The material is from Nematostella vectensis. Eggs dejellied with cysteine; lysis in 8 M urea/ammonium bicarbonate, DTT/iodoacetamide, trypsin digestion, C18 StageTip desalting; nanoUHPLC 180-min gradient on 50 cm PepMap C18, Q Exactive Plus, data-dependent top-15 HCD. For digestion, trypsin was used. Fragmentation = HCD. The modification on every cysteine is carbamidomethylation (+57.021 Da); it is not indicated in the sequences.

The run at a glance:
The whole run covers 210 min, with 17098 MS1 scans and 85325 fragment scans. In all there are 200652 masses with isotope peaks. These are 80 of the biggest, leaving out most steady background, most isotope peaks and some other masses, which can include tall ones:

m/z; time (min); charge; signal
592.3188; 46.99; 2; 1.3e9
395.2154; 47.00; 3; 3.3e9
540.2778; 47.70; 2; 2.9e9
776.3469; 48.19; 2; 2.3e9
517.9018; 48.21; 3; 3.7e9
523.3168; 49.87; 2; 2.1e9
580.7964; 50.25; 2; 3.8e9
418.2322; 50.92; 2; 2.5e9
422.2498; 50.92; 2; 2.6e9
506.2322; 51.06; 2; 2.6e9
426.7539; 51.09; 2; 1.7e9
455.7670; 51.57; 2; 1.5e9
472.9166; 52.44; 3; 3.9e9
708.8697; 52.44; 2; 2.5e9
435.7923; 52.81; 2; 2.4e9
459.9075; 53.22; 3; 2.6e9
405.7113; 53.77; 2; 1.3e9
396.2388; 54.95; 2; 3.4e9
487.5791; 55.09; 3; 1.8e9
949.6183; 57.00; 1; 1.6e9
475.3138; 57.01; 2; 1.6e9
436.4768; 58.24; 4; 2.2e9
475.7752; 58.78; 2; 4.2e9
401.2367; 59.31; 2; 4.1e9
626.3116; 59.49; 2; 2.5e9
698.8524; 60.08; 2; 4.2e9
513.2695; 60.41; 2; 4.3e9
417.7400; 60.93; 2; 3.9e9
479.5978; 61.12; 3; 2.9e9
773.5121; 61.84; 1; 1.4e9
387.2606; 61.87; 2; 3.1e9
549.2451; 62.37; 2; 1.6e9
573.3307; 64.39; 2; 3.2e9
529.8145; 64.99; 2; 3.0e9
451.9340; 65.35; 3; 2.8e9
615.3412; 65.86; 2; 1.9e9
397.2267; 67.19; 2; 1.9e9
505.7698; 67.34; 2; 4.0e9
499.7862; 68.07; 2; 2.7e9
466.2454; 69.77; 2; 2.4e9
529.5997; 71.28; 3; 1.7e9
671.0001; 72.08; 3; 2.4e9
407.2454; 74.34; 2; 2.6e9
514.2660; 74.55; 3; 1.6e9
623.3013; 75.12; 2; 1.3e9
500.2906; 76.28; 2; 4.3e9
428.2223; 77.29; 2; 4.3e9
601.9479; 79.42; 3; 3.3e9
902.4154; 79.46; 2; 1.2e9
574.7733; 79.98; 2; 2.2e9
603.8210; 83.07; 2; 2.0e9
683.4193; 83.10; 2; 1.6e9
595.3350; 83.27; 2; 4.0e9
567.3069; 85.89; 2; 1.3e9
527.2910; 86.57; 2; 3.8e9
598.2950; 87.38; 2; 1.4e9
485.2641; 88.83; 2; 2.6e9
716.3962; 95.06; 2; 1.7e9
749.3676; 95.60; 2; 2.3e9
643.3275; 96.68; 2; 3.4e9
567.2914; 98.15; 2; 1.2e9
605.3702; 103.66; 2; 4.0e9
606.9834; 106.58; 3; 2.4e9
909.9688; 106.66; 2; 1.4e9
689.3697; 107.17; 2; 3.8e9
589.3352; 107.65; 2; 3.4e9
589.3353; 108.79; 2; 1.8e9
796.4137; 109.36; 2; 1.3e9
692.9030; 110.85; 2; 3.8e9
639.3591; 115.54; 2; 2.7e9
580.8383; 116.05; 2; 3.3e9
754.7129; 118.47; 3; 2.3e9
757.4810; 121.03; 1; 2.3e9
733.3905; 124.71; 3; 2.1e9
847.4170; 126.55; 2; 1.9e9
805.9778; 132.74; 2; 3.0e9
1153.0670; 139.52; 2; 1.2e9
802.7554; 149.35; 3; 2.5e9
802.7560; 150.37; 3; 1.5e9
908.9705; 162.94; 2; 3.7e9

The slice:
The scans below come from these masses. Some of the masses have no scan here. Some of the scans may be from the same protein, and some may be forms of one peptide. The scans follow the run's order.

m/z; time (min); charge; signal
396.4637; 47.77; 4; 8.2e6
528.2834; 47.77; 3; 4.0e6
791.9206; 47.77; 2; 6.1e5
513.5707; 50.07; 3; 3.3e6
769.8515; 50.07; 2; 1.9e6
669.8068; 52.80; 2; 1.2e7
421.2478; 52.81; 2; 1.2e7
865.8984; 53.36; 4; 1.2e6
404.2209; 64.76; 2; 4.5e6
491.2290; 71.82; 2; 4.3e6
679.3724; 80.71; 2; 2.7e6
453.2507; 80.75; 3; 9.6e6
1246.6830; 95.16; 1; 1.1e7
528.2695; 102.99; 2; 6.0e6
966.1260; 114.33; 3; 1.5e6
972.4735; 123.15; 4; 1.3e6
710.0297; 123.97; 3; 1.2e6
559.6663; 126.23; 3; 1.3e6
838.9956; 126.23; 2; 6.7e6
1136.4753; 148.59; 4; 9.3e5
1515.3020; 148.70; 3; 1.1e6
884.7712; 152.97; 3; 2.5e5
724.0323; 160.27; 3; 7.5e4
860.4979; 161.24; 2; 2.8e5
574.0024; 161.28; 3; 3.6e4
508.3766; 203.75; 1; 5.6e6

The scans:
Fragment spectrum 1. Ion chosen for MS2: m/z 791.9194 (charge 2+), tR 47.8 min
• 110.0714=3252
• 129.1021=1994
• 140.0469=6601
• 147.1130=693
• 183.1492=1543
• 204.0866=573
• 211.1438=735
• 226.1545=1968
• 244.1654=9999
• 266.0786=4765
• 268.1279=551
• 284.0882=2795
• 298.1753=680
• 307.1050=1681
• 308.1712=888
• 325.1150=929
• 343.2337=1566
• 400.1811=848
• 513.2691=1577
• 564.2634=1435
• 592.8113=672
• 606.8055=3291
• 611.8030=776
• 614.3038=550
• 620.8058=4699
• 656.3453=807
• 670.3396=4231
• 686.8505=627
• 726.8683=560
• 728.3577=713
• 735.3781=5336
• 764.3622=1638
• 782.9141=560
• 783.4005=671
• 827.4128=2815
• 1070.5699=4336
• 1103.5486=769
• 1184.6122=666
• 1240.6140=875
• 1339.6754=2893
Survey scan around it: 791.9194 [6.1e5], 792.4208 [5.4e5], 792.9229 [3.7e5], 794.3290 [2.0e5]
Candidates:
- IPSTNPEVQHHVPK - 99%
Source protein: Uncharacterized protein (NEMVEDRAFT_v1g222532, A7T5C2)
What each peak is: 147.1130 -> y1, 244.1654 -> y2, 343.2337 -> y3, 1070.5699 -> y9, 1184.6122 -> y10, 592.8113 -> y10(2+), 686.8505 -> y12(2+), 735.3781 -> y13(2+), 211.1438 -> b2, 298.1753 -> b3, 513.2691 -> b5, 1103.5486 -> b10, 1240.6140 -> b11, 620.8058 -> b11(2+), 1339.6754 -> b12, 670.3396 -> b12(2+), 129.1021 -> y1-18, 226.1545 -> y2-18, 726.8683 -> y13-17(2+), 611.8030 -> b11-18(2+), 183.1492 -> a2, 782.9141 -> precursor-18(2+), 783.4005 -> precursor-17(2+), 400.1811 -> internal PSTN, 110.0714 -> imm H

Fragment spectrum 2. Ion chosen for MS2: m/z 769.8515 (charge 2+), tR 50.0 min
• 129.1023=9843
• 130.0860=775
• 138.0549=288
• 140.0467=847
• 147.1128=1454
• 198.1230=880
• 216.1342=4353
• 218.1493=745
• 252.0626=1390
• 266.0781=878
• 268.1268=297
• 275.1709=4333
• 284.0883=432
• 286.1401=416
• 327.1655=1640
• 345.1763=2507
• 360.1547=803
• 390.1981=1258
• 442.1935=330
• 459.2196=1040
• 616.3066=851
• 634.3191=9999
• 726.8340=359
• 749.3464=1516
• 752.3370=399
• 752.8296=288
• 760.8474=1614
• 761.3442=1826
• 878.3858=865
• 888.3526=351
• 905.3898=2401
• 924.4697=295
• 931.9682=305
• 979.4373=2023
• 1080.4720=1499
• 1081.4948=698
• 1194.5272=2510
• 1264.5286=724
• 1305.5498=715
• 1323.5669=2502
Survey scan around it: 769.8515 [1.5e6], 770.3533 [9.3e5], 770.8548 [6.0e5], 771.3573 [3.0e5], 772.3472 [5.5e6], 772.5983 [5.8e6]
Candidates:
- SKENTTEDPFDGAK - 99%
Source protein: Uncharacterized protein (NEMVEDRAFT_v1g222532, A7T5C2)
What each peak is: 147.1128 -> y1, 218.1493 -> y2, 275.1709 -> y3, 390.1981 -> y4, 634.3191 -> y6, 749.3464 -> y7, 878.3858 -> y8, 979.4373 -> y9, 1194.5272 -> y11, 1323.5669 -> y12, 216.1342 -> b2, 345.1763 -> b3, 459.2196 -> b4, 905.3898 -> b8, 1264.5286 -> b11, 129.1023 -> y1-18, 130.0860 -> y1-17, 616.3066 -> y6-18, 1305.5498 -> y12-18, 198.1230 -> b2-18, 327.1655 -> b3-18, 442.1935 -> b4-17, 888.3526 -> b8-17, 760.8474 -> precursor-18(2+), 761.3442 -> precursor-17(2+), 360.1547 -> internal DPF

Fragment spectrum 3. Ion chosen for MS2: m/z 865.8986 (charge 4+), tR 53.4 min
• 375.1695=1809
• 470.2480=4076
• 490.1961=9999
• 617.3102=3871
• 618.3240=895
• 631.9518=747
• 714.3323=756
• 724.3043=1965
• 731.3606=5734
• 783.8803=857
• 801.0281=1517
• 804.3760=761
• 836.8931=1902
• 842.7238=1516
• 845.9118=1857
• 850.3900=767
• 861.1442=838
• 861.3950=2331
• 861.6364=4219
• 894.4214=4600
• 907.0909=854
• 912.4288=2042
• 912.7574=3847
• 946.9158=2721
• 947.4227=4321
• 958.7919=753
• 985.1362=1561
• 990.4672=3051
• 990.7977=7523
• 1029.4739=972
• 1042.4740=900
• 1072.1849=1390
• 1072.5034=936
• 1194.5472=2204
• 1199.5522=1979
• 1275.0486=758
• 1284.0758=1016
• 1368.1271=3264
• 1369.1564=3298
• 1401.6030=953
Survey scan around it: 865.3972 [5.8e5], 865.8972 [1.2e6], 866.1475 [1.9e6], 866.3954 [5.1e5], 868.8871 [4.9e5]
Candidates:
- DMKDPHPLHSSIAHPHQESDGTFYNFGHTR with an M+2 precursor - 90%
Source protein: Uncharacterized protein (NEMVEDRAFT_v1g222532, A7T5C2)
What each peak is: 470.2480 -> y4, 617.3102 -> y5, 731.3606 -> y6, 894.4214 -> y7, 1199.5522 -> y10, 1401.6030 -> y12, 946.9158 -> y16(2+), 1194.5472 -> y21(2+), 1368.1271 -> y24(2+), 912.4288 -> y24(3+), 990.4672 -> y26(3+), 375.1695 -> b3, 490.1961 -> b4, 724.3043 -> b6, 783.8803 -> b14(2+), 1029.4739 -> b18(2+), 714.3323 -> y6-17, 1042.4740 -> y18-17(2+), 861.1442 -> precursor-17(4+), 861.3950 -> precursor-17(4+) iso1, 912.7574 -> y24(3+) iso1, 947.4227 -> y16(2+) iso1, 990.7977 -> y26(3+) iso1

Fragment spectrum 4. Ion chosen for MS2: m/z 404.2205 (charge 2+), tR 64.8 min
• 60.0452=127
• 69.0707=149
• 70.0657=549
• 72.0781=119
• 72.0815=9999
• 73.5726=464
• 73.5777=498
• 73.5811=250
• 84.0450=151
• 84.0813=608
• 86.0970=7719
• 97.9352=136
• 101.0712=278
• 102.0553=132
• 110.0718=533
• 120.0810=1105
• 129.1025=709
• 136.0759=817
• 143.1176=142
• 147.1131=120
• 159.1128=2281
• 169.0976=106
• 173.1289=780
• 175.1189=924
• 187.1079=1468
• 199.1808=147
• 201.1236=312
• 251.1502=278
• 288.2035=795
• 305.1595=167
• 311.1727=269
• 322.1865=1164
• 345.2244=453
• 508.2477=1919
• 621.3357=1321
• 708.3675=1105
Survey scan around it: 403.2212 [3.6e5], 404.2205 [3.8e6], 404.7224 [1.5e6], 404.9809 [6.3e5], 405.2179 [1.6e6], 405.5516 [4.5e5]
Candidates:
- VSLGEFR - 99%
Source protein: Uncharacterized protein (NEMVEDRAFT_v1g222532, A7T5C2)
What each peak is: 175.1189 -> y1, 322.1865 -> y2, 508.2477 -> y4, 621.3357 -> y5, 311.1727 -> y5(2+), 708.3675 -> y6, 187.1079 -> b2, 305.1595 -> y2-17, 169.0976 -> b2-18, 159.1128 -> a2, 173.1289 -> internal SL-28, 201.1236 -> internal SL, 60.0452 -> imm S, 72.0815 -> imm V, 84.0450 -> imm E-18, 86.0970 -> imm L/I, 102.0553 -> imm E, 120.0810 -> imm F

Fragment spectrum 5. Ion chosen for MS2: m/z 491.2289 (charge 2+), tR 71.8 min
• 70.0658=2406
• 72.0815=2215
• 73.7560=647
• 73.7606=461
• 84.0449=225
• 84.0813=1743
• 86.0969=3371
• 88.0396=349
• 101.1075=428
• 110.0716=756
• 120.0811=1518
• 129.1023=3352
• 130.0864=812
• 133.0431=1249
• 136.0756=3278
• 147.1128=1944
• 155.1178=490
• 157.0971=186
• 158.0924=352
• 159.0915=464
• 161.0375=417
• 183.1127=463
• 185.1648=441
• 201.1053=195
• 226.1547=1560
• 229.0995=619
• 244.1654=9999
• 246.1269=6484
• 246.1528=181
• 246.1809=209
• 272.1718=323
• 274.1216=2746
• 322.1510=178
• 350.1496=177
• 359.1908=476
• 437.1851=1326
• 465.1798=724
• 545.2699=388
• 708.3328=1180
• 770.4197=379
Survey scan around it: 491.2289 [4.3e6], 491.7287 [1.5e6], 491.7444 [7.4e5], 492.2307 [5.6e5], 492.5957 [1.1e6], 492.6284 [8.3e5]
Candidates:
- CLYWDPK - 99%
Source protein: Uncharacterized protein (NEMVEDRAFT_v1g222532, A7T5C2)
What each peak is: 147.1128 -> y1, 244.1654 -> y2, 359.1908 -> y3, 545.2699 -> y4, 708.3328 -> y5, 274.1216 -> b2, 437.1851 -> b3, 129.1023 -> y1-18, 130.0864 -> y1-17, 226.1547 -> y2-18, 133.0431 -> a1, 246.1269 -> a2, 350.1496 -> internal YW, 465.1798 -> internal YWD, 70.0658 -> imm P, 84.0813 -> imm K-17, 86.0969 -> imm L/I, 88.0396 -> imm D, 101.1075 -> imm K, 136.0756 -> imm Y, 159.0915 -> imm W

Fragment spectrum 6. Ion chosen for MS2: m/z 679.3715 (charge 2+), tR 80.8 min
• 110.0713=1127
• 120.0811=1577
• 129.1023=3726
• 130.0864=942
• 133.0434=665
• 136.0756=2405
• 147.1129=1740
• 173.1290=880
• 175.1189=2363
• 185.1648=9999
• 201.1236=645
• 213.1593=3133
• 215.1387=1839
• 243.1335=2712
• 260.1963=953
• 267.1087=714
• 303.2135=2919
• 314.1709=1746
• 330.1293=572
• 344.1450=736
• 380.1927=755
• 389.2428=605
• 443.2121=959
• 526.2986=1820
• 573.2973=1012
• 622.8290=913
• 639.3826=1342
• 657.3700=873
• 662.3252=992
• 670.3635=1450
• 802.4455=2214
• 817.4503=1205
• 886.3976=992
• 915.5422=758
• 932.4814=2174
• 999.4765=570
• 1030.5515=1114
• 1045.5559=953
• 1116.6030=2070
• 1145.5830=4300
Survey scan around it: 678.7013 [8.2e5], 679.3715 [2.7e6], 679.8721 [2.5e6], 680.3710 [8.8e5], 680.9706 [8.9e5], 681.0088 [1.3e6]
Candidates:
- LVDDLYLHELK - 99%
Source protein: Uncharacterized protein (NEMVEDRAFT_v1g222532, A7T5C2)
What each peak is: 147.1129 -> y1, 260.1963 -> y2, 389.2428 -> y3, 526.2986 -> y4, 639.3826 -> y5, 802.4455 -> y6, 1030.5515 -> y8, 1145.5830 -> y9, 573.2973 -> y9(2+), 622.8290 -> y10(2+), 213.1593 -> b2, 443.2121 -> b4, 129.1023 -> y1-18, 130.0864 -> y1-17, 185.1648 -> a2, 670.3635 -> precursor-18(2+), 215.1387 -> internal EL-28, 243.1335 -> internal EL, 267.1087 -> internal HE, 330.1293 -> internal VDD, 344.1450 -> internal DDL, 380.1927 -> internal LHE, 110.0713 -> imm H, 136.0756 -> imm Y

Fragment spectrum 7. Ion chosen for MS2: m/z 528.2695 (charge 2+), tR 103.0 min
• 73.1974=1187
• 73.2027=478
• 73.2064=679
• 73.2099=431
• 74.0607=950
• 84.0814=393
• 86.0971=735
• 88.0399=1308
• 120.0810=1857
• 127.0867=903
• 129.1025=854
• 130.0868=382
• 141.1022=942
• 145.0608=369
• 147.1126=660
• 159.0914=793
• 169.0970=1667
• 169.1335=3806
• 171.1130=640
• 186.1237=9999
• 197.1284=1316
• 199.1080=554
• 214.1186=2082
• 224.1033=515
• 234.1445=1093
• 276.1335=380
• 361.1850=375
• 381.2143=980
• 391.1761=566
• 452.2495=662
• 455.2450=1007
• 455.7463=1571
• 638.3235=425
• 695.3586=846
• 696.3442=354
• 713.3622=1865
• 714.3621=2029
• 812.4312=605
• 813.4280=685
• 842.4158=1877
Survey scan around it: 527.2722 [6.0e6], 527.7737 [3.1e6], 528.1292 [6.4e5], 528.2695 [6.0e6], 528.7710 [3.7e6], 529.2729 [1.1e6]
Candidates:
- NVFGWAFSK - 99%
Source protein: Uncharacterized protein (NEMVEDRAFT_v1g222532, A7T5C2)
What each peak is: 147.1126 -> y1, 234.1445 -> y2, 381.2143 -> y3, 452.2495 -> y4, 638.3235 -> y5, 695.3586 -> y6, 842.4158 -> y7, 214.1186 -> b2, 361.1850 -> b3, 129.1025 -> y1-18, 130.0868 -> y1-17, 186.1237 -> a2, 391.1761 -> internal FGW, 84.0814 -> imm K-17, 120.0810 -> imm F, 159.0914 -> imm W

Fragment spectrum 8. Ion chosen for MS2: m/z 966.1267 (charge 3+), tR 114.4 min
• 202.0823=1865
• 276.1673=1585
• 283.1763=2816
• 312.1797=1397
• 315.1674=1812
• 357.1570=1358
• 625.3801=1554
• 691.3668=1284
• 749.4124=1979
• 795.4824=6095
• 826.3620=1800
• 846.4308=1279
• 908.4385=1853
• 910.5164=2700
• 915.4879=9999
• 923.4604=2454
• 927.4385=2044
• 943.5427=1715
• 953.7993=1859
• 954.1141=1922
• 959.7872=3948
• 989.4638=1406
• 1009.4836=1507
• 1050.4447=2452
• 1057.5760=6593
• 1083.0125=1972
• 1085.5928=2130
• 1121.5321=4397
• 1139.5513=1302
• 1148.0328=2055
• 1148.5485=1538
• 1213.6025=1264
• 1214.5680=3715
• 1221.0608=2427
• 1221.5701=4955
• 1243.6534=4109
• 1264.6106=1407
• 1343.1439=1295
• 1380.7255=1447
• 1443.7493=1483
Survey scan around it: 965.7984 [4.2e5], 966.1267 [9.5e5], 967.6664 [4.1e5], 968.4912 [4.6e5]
Candidates:
- NGPGKFEFGDTSYNHWFDGLSLLHR with an M+2 precursor - 85%
Source protein: Uncharacterized protein (NEMVEDRAFT_v1g222532, A7T5C2)
What each peak is: 312.1797 -> y2, 625.3801 -> y5, 795.4824 -> y7, 910.5164 -> y8, 1057.5760 -> y9, 1243.6534 -> y10, 1380.7255 -> y11, 923.4604 -> y15(2+), 1009.4836 -> y17(2+), 1083.0125 -> y18(2+), 1221.0608 -> y20(2+), 908.4385 -> y23(3+), 826.3620 -> b15(2+), 1050.4447 -> b18(2+), 959.7872 -> precursor-17(3+), 283.1763 -> internal PGK, 1221.5701 -> y20(2+) iso1

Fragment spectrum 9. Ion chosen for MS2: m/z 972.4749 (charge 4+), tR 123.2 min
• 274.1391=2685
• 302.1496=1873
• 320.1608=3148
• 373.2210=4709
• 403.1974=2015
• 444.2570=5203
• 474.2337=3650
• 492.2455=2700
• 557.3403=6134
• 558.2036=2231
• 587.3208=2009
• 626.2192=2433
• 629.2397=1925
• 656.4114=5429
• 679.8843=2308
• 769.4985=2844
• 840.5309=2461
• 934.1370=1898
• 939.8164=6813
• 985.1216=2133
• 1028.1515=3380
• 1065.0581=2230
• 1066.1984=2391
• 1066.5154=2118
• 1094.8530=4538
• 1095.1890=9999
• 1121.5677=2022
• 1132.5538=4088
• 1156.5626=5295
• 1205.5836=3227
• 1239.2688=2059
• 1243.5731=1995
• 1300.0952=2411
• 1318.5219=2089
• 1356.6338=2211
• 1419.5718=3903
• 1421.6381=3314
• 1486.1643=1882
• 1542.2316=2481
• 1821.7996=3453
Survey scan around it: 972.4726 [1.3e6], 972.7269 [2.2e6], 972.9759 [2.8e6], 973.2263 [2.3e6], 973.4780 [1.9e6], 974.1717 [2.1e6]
Candidates:
- TATFAISILQEIDTNYKDKNGCDCCQALVLAPTR - 90%
Source protein: RNA helicase (NEMVEDRAFT_v1g236625, A7RTJ5)
What each peak is: 373.2210 -> y3, 444.2570 -> y4, 557.3403 -> y5, 656.4114 -> y6, 769.4985 -> y7, 840.5309 -> y8, 1356.6338 -> y23(2+), 1028.1515 -> y26(3+), 1094.8530 -> y28(3+), 1132.5538 -> y29(3+), 274.1391 -> b3, 492.2455 -> b5, 403.1974 -> b4-18, 474.2337 -> b5-18, 587.3208 -> b6-18, 302.1496 -> internal ATF-18, 320.1608 -> internal ATF, 1095.1890 -> y28(3+) iso1

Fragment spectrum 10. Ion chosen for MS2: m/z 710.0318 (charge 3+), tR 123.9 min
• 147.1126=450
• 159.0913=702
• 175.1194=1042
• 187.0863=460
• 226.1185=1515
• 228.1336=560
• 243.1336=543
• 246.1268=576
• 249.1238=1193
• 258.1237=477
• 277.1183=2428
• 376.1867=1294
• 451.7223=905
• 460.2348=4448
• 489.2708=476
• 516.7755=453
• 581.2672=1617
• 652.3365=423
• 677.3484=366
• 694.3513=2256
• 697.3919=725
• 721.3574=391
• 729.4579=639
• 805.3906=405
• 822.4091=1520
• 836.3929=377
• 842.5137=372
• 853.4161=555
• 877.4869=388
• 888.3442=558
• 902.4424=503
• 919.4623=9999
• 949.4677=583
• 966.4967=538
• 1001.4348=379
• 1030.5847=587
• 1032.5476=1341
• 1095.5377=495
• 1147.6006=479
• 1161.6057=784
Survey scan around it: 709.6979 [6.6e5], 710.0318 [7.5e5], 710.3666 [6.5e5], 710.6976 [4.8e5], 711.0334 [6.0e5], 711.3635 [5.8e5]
Candidates:
- FEVLYSNLELPQINYER with an M+1 precursor - 99%
Source protein: Uncharacterized protein (NEMVEDRAFT_v1g222532, A7T5C2)
What each peak is: 175.1194 -> y1, 581.2672 -> y4, 694.3513 -> y5, 822.4091 -> y6, 919.4623 -> y7, 460.2348 -> y7(2+), 1032.5476 -> y8, 516.7755 -> y8(2+), 277.1183 -> b2, 376.1867 -> b3, 489.2708 -> b4, 652.3365 -> b5, 853.4161 -> b7, 966.4967 -> b8, 1095.5377 -> b9, 805.3906 -> y6-17, 902.4424 -> y7-17, 451.7223 -> y7-17(2+), 721.3574 -> b6-18, 949.4677 -> b8-17, 249.1238 -> a2, 226.1185 -> internal PQ, 228.1336 -> internal NL, 243.1336 -> internal LE

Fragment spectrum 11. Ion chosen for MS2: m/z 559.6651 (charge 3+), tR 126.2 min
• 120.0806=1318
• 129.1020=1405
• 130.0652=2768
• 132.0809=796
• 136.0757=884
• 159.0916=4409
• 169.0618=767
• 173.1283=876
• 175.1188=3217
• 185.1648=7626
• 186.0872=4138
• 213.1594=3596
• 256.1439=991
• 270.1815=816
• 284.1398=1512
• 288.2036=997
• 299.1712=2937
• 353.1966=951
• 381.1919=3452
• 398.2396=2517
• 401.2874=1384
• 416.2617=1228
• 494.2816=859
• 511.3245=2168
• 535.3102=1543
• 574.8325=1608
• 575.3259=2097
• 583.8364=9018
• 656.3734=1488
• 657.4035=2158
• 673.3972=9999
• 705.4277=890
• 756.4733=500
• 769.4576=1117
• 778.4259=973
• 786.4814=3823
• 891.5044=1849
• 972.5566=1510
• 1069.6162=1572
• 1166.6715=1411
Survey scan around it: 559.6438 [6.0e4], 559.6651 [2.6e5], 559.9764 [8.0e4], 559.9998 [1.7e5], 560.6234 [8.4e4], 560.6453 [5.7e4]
Candidates:
- VIGQIPPWLNGTLLR - 99%
Source protein: Uncharacterized protein (NEMVEDRAFT_v1g222532, A7T5C2)
What each peak is: 175.1188 -> y1, 288.2036 -> y2, 401.2874 -> y3, 673.3972 -> y6, 786.4814 -> y7, 972.5566 -> y8, 1069.6162 -> y9, 535.3102 -> y9(2+), 1166.6715 -> y10, 583.8364 -> y10(2+), 213.1594 -> b2, 270.1815 -> b3, 398.2396 -> b4, 511.3245 -> b5, 705.4277 -> b7, 891.5044 -> b8, 656.3734 -> y6-17, 769.4576 -> y7-17, 574.8325 -> y10-18(2+), 575.3259 -> y10-17(2+), 185.1648 -> a2, 186.0872 -> internal GQ, 256.1439 -> internal PW-28, 284.1398 -> internal PW, 299.1712 -> internal IGQ, 381.1919 -> internal PPW, 159.0916 -> imm W

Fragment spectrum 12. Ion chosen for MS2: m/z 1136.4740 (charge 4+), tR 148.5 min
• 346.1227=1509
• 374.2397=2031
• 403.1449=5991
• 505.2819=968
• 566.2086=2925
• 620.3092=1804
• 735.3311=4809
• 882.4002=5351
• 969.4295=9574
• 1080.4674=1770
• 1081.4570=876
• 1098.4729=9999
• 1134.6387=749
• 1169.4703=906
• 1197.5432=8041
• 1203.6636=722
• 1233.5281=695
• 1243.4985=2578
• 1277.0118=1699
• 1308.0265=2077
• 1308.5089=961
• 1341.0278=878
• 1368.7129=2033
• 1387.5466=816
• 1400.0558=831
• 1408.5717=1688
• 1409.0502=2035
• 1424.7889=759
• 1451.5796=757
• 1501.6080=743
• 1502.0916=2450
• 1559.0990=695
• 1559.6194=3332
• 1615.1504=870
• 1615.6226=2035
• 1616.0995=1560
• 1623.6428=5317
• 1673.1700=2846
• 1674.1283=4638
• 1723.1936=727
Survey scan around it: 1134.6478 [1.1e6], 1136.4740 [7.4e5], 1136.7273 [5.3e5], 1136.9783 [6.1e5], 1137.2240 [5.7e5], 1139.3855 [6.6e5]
Candidates: not identified

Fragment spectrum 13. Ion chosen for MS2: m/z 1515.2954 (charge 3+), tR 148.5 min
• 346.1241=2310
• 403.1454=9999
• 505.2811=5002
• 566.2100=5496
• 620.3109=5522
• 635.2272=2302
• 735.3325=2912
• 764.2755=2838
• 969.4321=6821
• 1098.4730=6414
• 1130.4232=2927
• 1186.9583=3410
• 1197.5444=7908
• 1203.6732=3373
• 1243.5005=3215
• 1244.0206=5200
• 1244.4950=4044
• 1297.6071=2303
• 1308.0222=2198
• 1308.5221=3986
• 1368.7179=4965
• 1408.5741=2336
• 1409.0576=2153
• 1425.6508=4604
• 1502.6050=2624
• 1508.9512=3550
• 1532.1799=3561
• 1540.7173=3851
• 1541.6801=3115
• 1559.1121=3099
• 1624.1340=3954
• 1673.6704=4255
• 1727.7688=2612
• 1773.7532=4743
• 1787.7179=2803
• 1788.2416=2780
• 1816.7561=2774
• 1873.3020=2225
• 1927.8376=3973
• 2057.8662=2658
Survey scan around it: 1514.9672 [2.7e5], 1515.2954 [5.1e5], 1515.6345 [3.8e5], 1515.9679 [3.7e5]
Candidates:
- SSE[Carboxy]GYSEQSGPDDVSHGMDHDLIESNWDEVVESFDDMNLK - 20%
- SSEGYSE[Carboxy]QSGPDDVSHGMDHDLIESNWDEVVESFDDMNLK - 20%
Source protein: RNA helicase (NEMVEDRAFT_v1g236625, A7RTJ5), if the peptide is right
What each peak is (first sequence): 505.2811 -> y4, 620.3109 -> y5, 735.3325 -> y6, 969.4321 -> y8, 1098.4730 -> y9, 1197.5444 -> y10, 1425.6508 -> y12, 1927.8376 -> y16, 1816.7561 -> y32(2+), 1244.4950 -> b23(2+), 1502.6050 -> b27(2+), 1788.2416 -> b32(2+)

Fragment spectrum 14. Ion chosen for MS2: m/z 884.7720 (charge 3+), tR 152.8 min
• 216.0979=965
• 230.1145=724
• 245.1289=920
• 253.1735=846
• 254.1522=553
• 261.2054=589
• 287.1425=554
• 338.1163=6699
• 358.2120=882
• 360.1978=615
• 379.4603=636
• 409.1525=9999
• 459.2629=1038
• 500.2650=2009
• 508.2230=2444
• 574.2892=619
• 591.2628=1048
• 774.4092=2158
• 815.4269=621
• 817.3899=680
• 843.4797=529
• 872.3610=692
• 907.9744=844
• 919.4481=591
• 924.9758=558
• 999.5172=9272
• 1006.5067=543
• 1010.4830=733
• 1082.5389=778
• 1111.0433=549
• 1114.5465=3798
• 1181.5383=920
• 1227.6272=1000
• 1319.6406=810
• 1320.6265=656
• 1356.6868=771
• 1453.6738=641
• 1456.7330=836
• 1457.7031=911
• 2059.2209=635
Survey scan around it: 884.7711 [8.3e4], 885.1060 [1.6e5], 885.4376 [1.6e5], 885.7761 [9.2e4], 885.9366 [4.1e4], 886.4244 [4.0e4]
Candidates:
- [Carbamyl]-MYAVTETPFLTQIDPQSLDVQGR - 90%
Source protein: Uncharacterized protein (NEMVEDRAFT_v1g222532, A7T5C2)
What each peak is: 360.1978 -> y3, 459.2629 -> y4, 574.2892 -> y5, 774.4092 -> y7, 999.5172 -> y9, 500.2650 -> y9(2+), 1114.5465 -> y10, 1227.6272 -> y11, 1456.7330 -> y13, 338.1163 -> b2, 409.1525 -> b3, 508.2230 -> b4, 591.2628 -> b5-18, 216.0979 -> internal QS, 230.1145 -> internal TQ, 245.1289 -> internal PF, 358.2120 -> internal PFL

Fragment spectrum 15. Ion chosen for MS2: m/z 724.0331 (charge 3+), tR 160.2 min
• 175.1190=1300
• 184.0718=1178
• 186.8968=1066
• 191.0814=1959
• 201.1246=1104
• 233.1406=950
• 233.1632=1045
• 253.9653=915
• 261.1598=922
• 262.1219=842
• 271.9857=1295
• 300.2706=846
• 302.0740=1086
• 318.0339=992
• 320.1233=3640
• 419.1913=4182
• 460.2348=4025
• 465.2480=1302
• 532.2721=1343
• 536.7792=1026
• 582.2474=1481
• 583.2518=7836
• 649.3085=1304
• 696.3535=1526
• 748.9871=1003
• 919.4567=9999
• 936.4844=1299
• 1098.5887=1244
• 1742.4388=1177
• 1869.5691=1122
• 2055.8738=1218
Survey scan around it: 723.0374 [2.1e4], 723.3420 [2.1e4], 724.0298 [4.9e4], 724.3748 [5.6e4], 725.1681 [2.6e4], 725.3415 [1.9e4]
Candidates:
- [Carbamyl]-FEVLYSNLELPQINYER - 40%
Source protein: Uncharacterized protein (NEMVEDRAFT_v1g222532, A7T5C2), if the peptide is right
What each peak is: 175.1190 -> y1, 919.4567 -> y7, 460.2348 -> y7(2+), 191.0814 -> b1, 320.1233 -> b2, 419.1913 -> b3, 532.2721 -> b4

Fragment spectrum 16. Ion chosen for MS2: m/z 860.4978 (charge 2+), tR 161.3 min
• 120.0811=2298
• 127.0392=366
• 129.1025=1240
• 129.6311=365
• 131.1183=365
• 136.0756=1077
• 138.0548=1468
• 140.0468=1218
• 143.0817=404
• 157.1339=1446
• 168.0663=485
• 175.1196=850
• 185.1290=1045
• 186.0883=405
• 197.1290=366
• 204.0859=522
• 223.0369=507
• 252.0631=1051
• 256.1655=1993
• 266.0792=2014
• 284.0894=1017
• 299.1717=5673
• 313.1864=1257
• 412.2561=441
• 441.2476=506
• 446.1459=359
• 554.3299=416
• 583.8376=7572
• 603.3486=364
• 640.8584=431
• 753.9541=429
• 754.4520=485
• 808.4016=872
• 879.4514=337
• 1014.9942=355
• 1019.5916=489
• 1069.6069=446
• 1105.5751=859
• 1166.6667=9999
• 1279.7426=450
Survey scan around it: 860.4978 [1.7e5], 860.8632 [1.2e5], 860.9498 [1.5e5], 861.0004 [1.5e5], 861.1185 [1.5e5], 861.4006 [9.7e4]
Compared with scan 11, this peptide measures about 43.01 Da heavier. Recurring here: scan 11's y1, y9, y10 and y10(2+). Moved by the same mass: scan 11's b2 to 256.1655, b3 to 313.1864, b4 to 441.2476, b5 to 554.3299.
Candidates:
- [Carbamyl]-VIGQIPPWLNGTLLR - 90%
Source protein: Uncharacterized protein (NEMVEDRAFT_v1g222532, A7T5C2)
What each peak is: 175.1196 -> y1, 1069.6069 -> y9, 1166.6667 -> y10, 583.8376 -> y10(2+), 1279.7426 -> y11, 143.0817 -> b1, 256.1655 -> b2, 313.1864 -> b3, 441.2476 -> b4, 554.3299 -> b5, 186.0883 -> internal GQ, 299.1717 -> internal IGQ, 412.2561 -> internal IGQI

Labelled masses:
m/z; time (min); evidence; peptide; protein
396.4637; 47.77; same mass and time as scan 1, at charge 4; IPSTNPEVQHHVPK; Uncharacterized protein (A7T5C2)
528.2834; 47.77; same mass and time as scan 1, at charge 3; IPSTNPEVQHHVPK; Uncharacterized protein (A7T5C2)
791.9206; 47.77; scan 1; IPSTNPEVQHHVPK; Uncharacterized protein (A7T5C2)
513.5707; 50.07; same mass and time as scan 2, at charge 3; SKENTTEDPFDGAK; Uncharacterized protein (A7T5C2)
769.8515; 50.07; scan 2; SKENTTEDPFDGAK; Uncharacterized protein (A7T5C2)
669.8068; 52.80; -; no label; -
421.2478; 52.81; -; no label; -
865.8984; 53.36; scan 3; DMKDPHPLHSSIAHPHQESDGTFYNFGHTR with an M+2 precursor; Uncharacterized protein (A7T5C2)
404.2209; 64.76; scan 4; VSLGEFR; Uncharacterized protein (A7T5C2)
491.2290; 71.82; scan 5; CLYWDPK; Uncharacterized protein (A7T5C2)
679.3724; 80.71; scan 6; LVDDLYLHELK; Uncharacterized protein (A7T5C2)
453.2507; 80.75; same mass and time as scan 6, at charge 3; LVDDLYLHELK; Uncharacterized protein (A7T5C2)
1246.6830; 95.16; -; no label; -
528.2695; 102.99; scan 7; NVFGWAFSK; Uncharacterized protein (A7T5C2)
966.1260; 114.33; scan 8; NGPGKFEFGDTSYNHWFDGLSLLHR with an M+2 precursor; Uncharacterized protein (A7T5C2)
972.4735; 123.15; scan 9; TATFAISILQEIDTNYKDKNGCDCCQALVLAPTR; RNA helicase (A7RTJ5)
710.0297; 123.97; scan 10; FEVLYSNLELPQINYER with an M+1 precursor; Uncharacterized protein (A7T5C2)
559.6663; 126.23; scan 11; VIGQIPPWLNGTLLR; Uncharacterized protein (A7T5C2)
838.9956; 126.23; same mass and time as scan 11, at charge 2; VIGQIPPWLNGTLLR; Uncharacterized protein (A7T5C2)
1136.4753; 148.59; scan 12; no label; -
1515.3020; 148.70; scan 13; SSE[Carboxy]GYSEQSGPDDVSHGMDHDLIESNWDEVVESFDDMNLK (only a guess); RNA helicase (A7RTJ5), if the peptide is right
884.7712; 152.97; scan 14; [Carbamyl]-MYAVTETPFLTQIDPQSLDVQGR; Uncharacterized protein (A7T5C2)
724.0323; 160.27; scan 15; [Carbamyl]-FEVLYSNLELPQINYER (only a guess); Uncharacterized protein (A7T5C2), if the peptide is right
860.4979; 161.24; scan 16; [Carbamyl]-VIGQIPPWLNGTLLR; Uncharacterized protein (A7T5C2)
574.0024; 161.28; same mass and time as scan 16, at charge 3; [Carbamyl]-VIGQIPPWLNGTLLR; Uncharacterized protein (A7T5C2)
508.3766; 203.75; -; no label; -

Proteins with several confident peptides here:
- Scans 1, 2, 3, 4, 5, 6, 7, 8, 10, 11, 14 and 16: 11 peptides of Uncharacterized protein (NEMVEDRAFT_v1g222532, A7T5C2). These scans cover residues 24-63, 138-160, 166-195, 210-223, 265-280, 331-341, 354-360 and 371-401 of its 509 residues. Scan 15 may belong here too.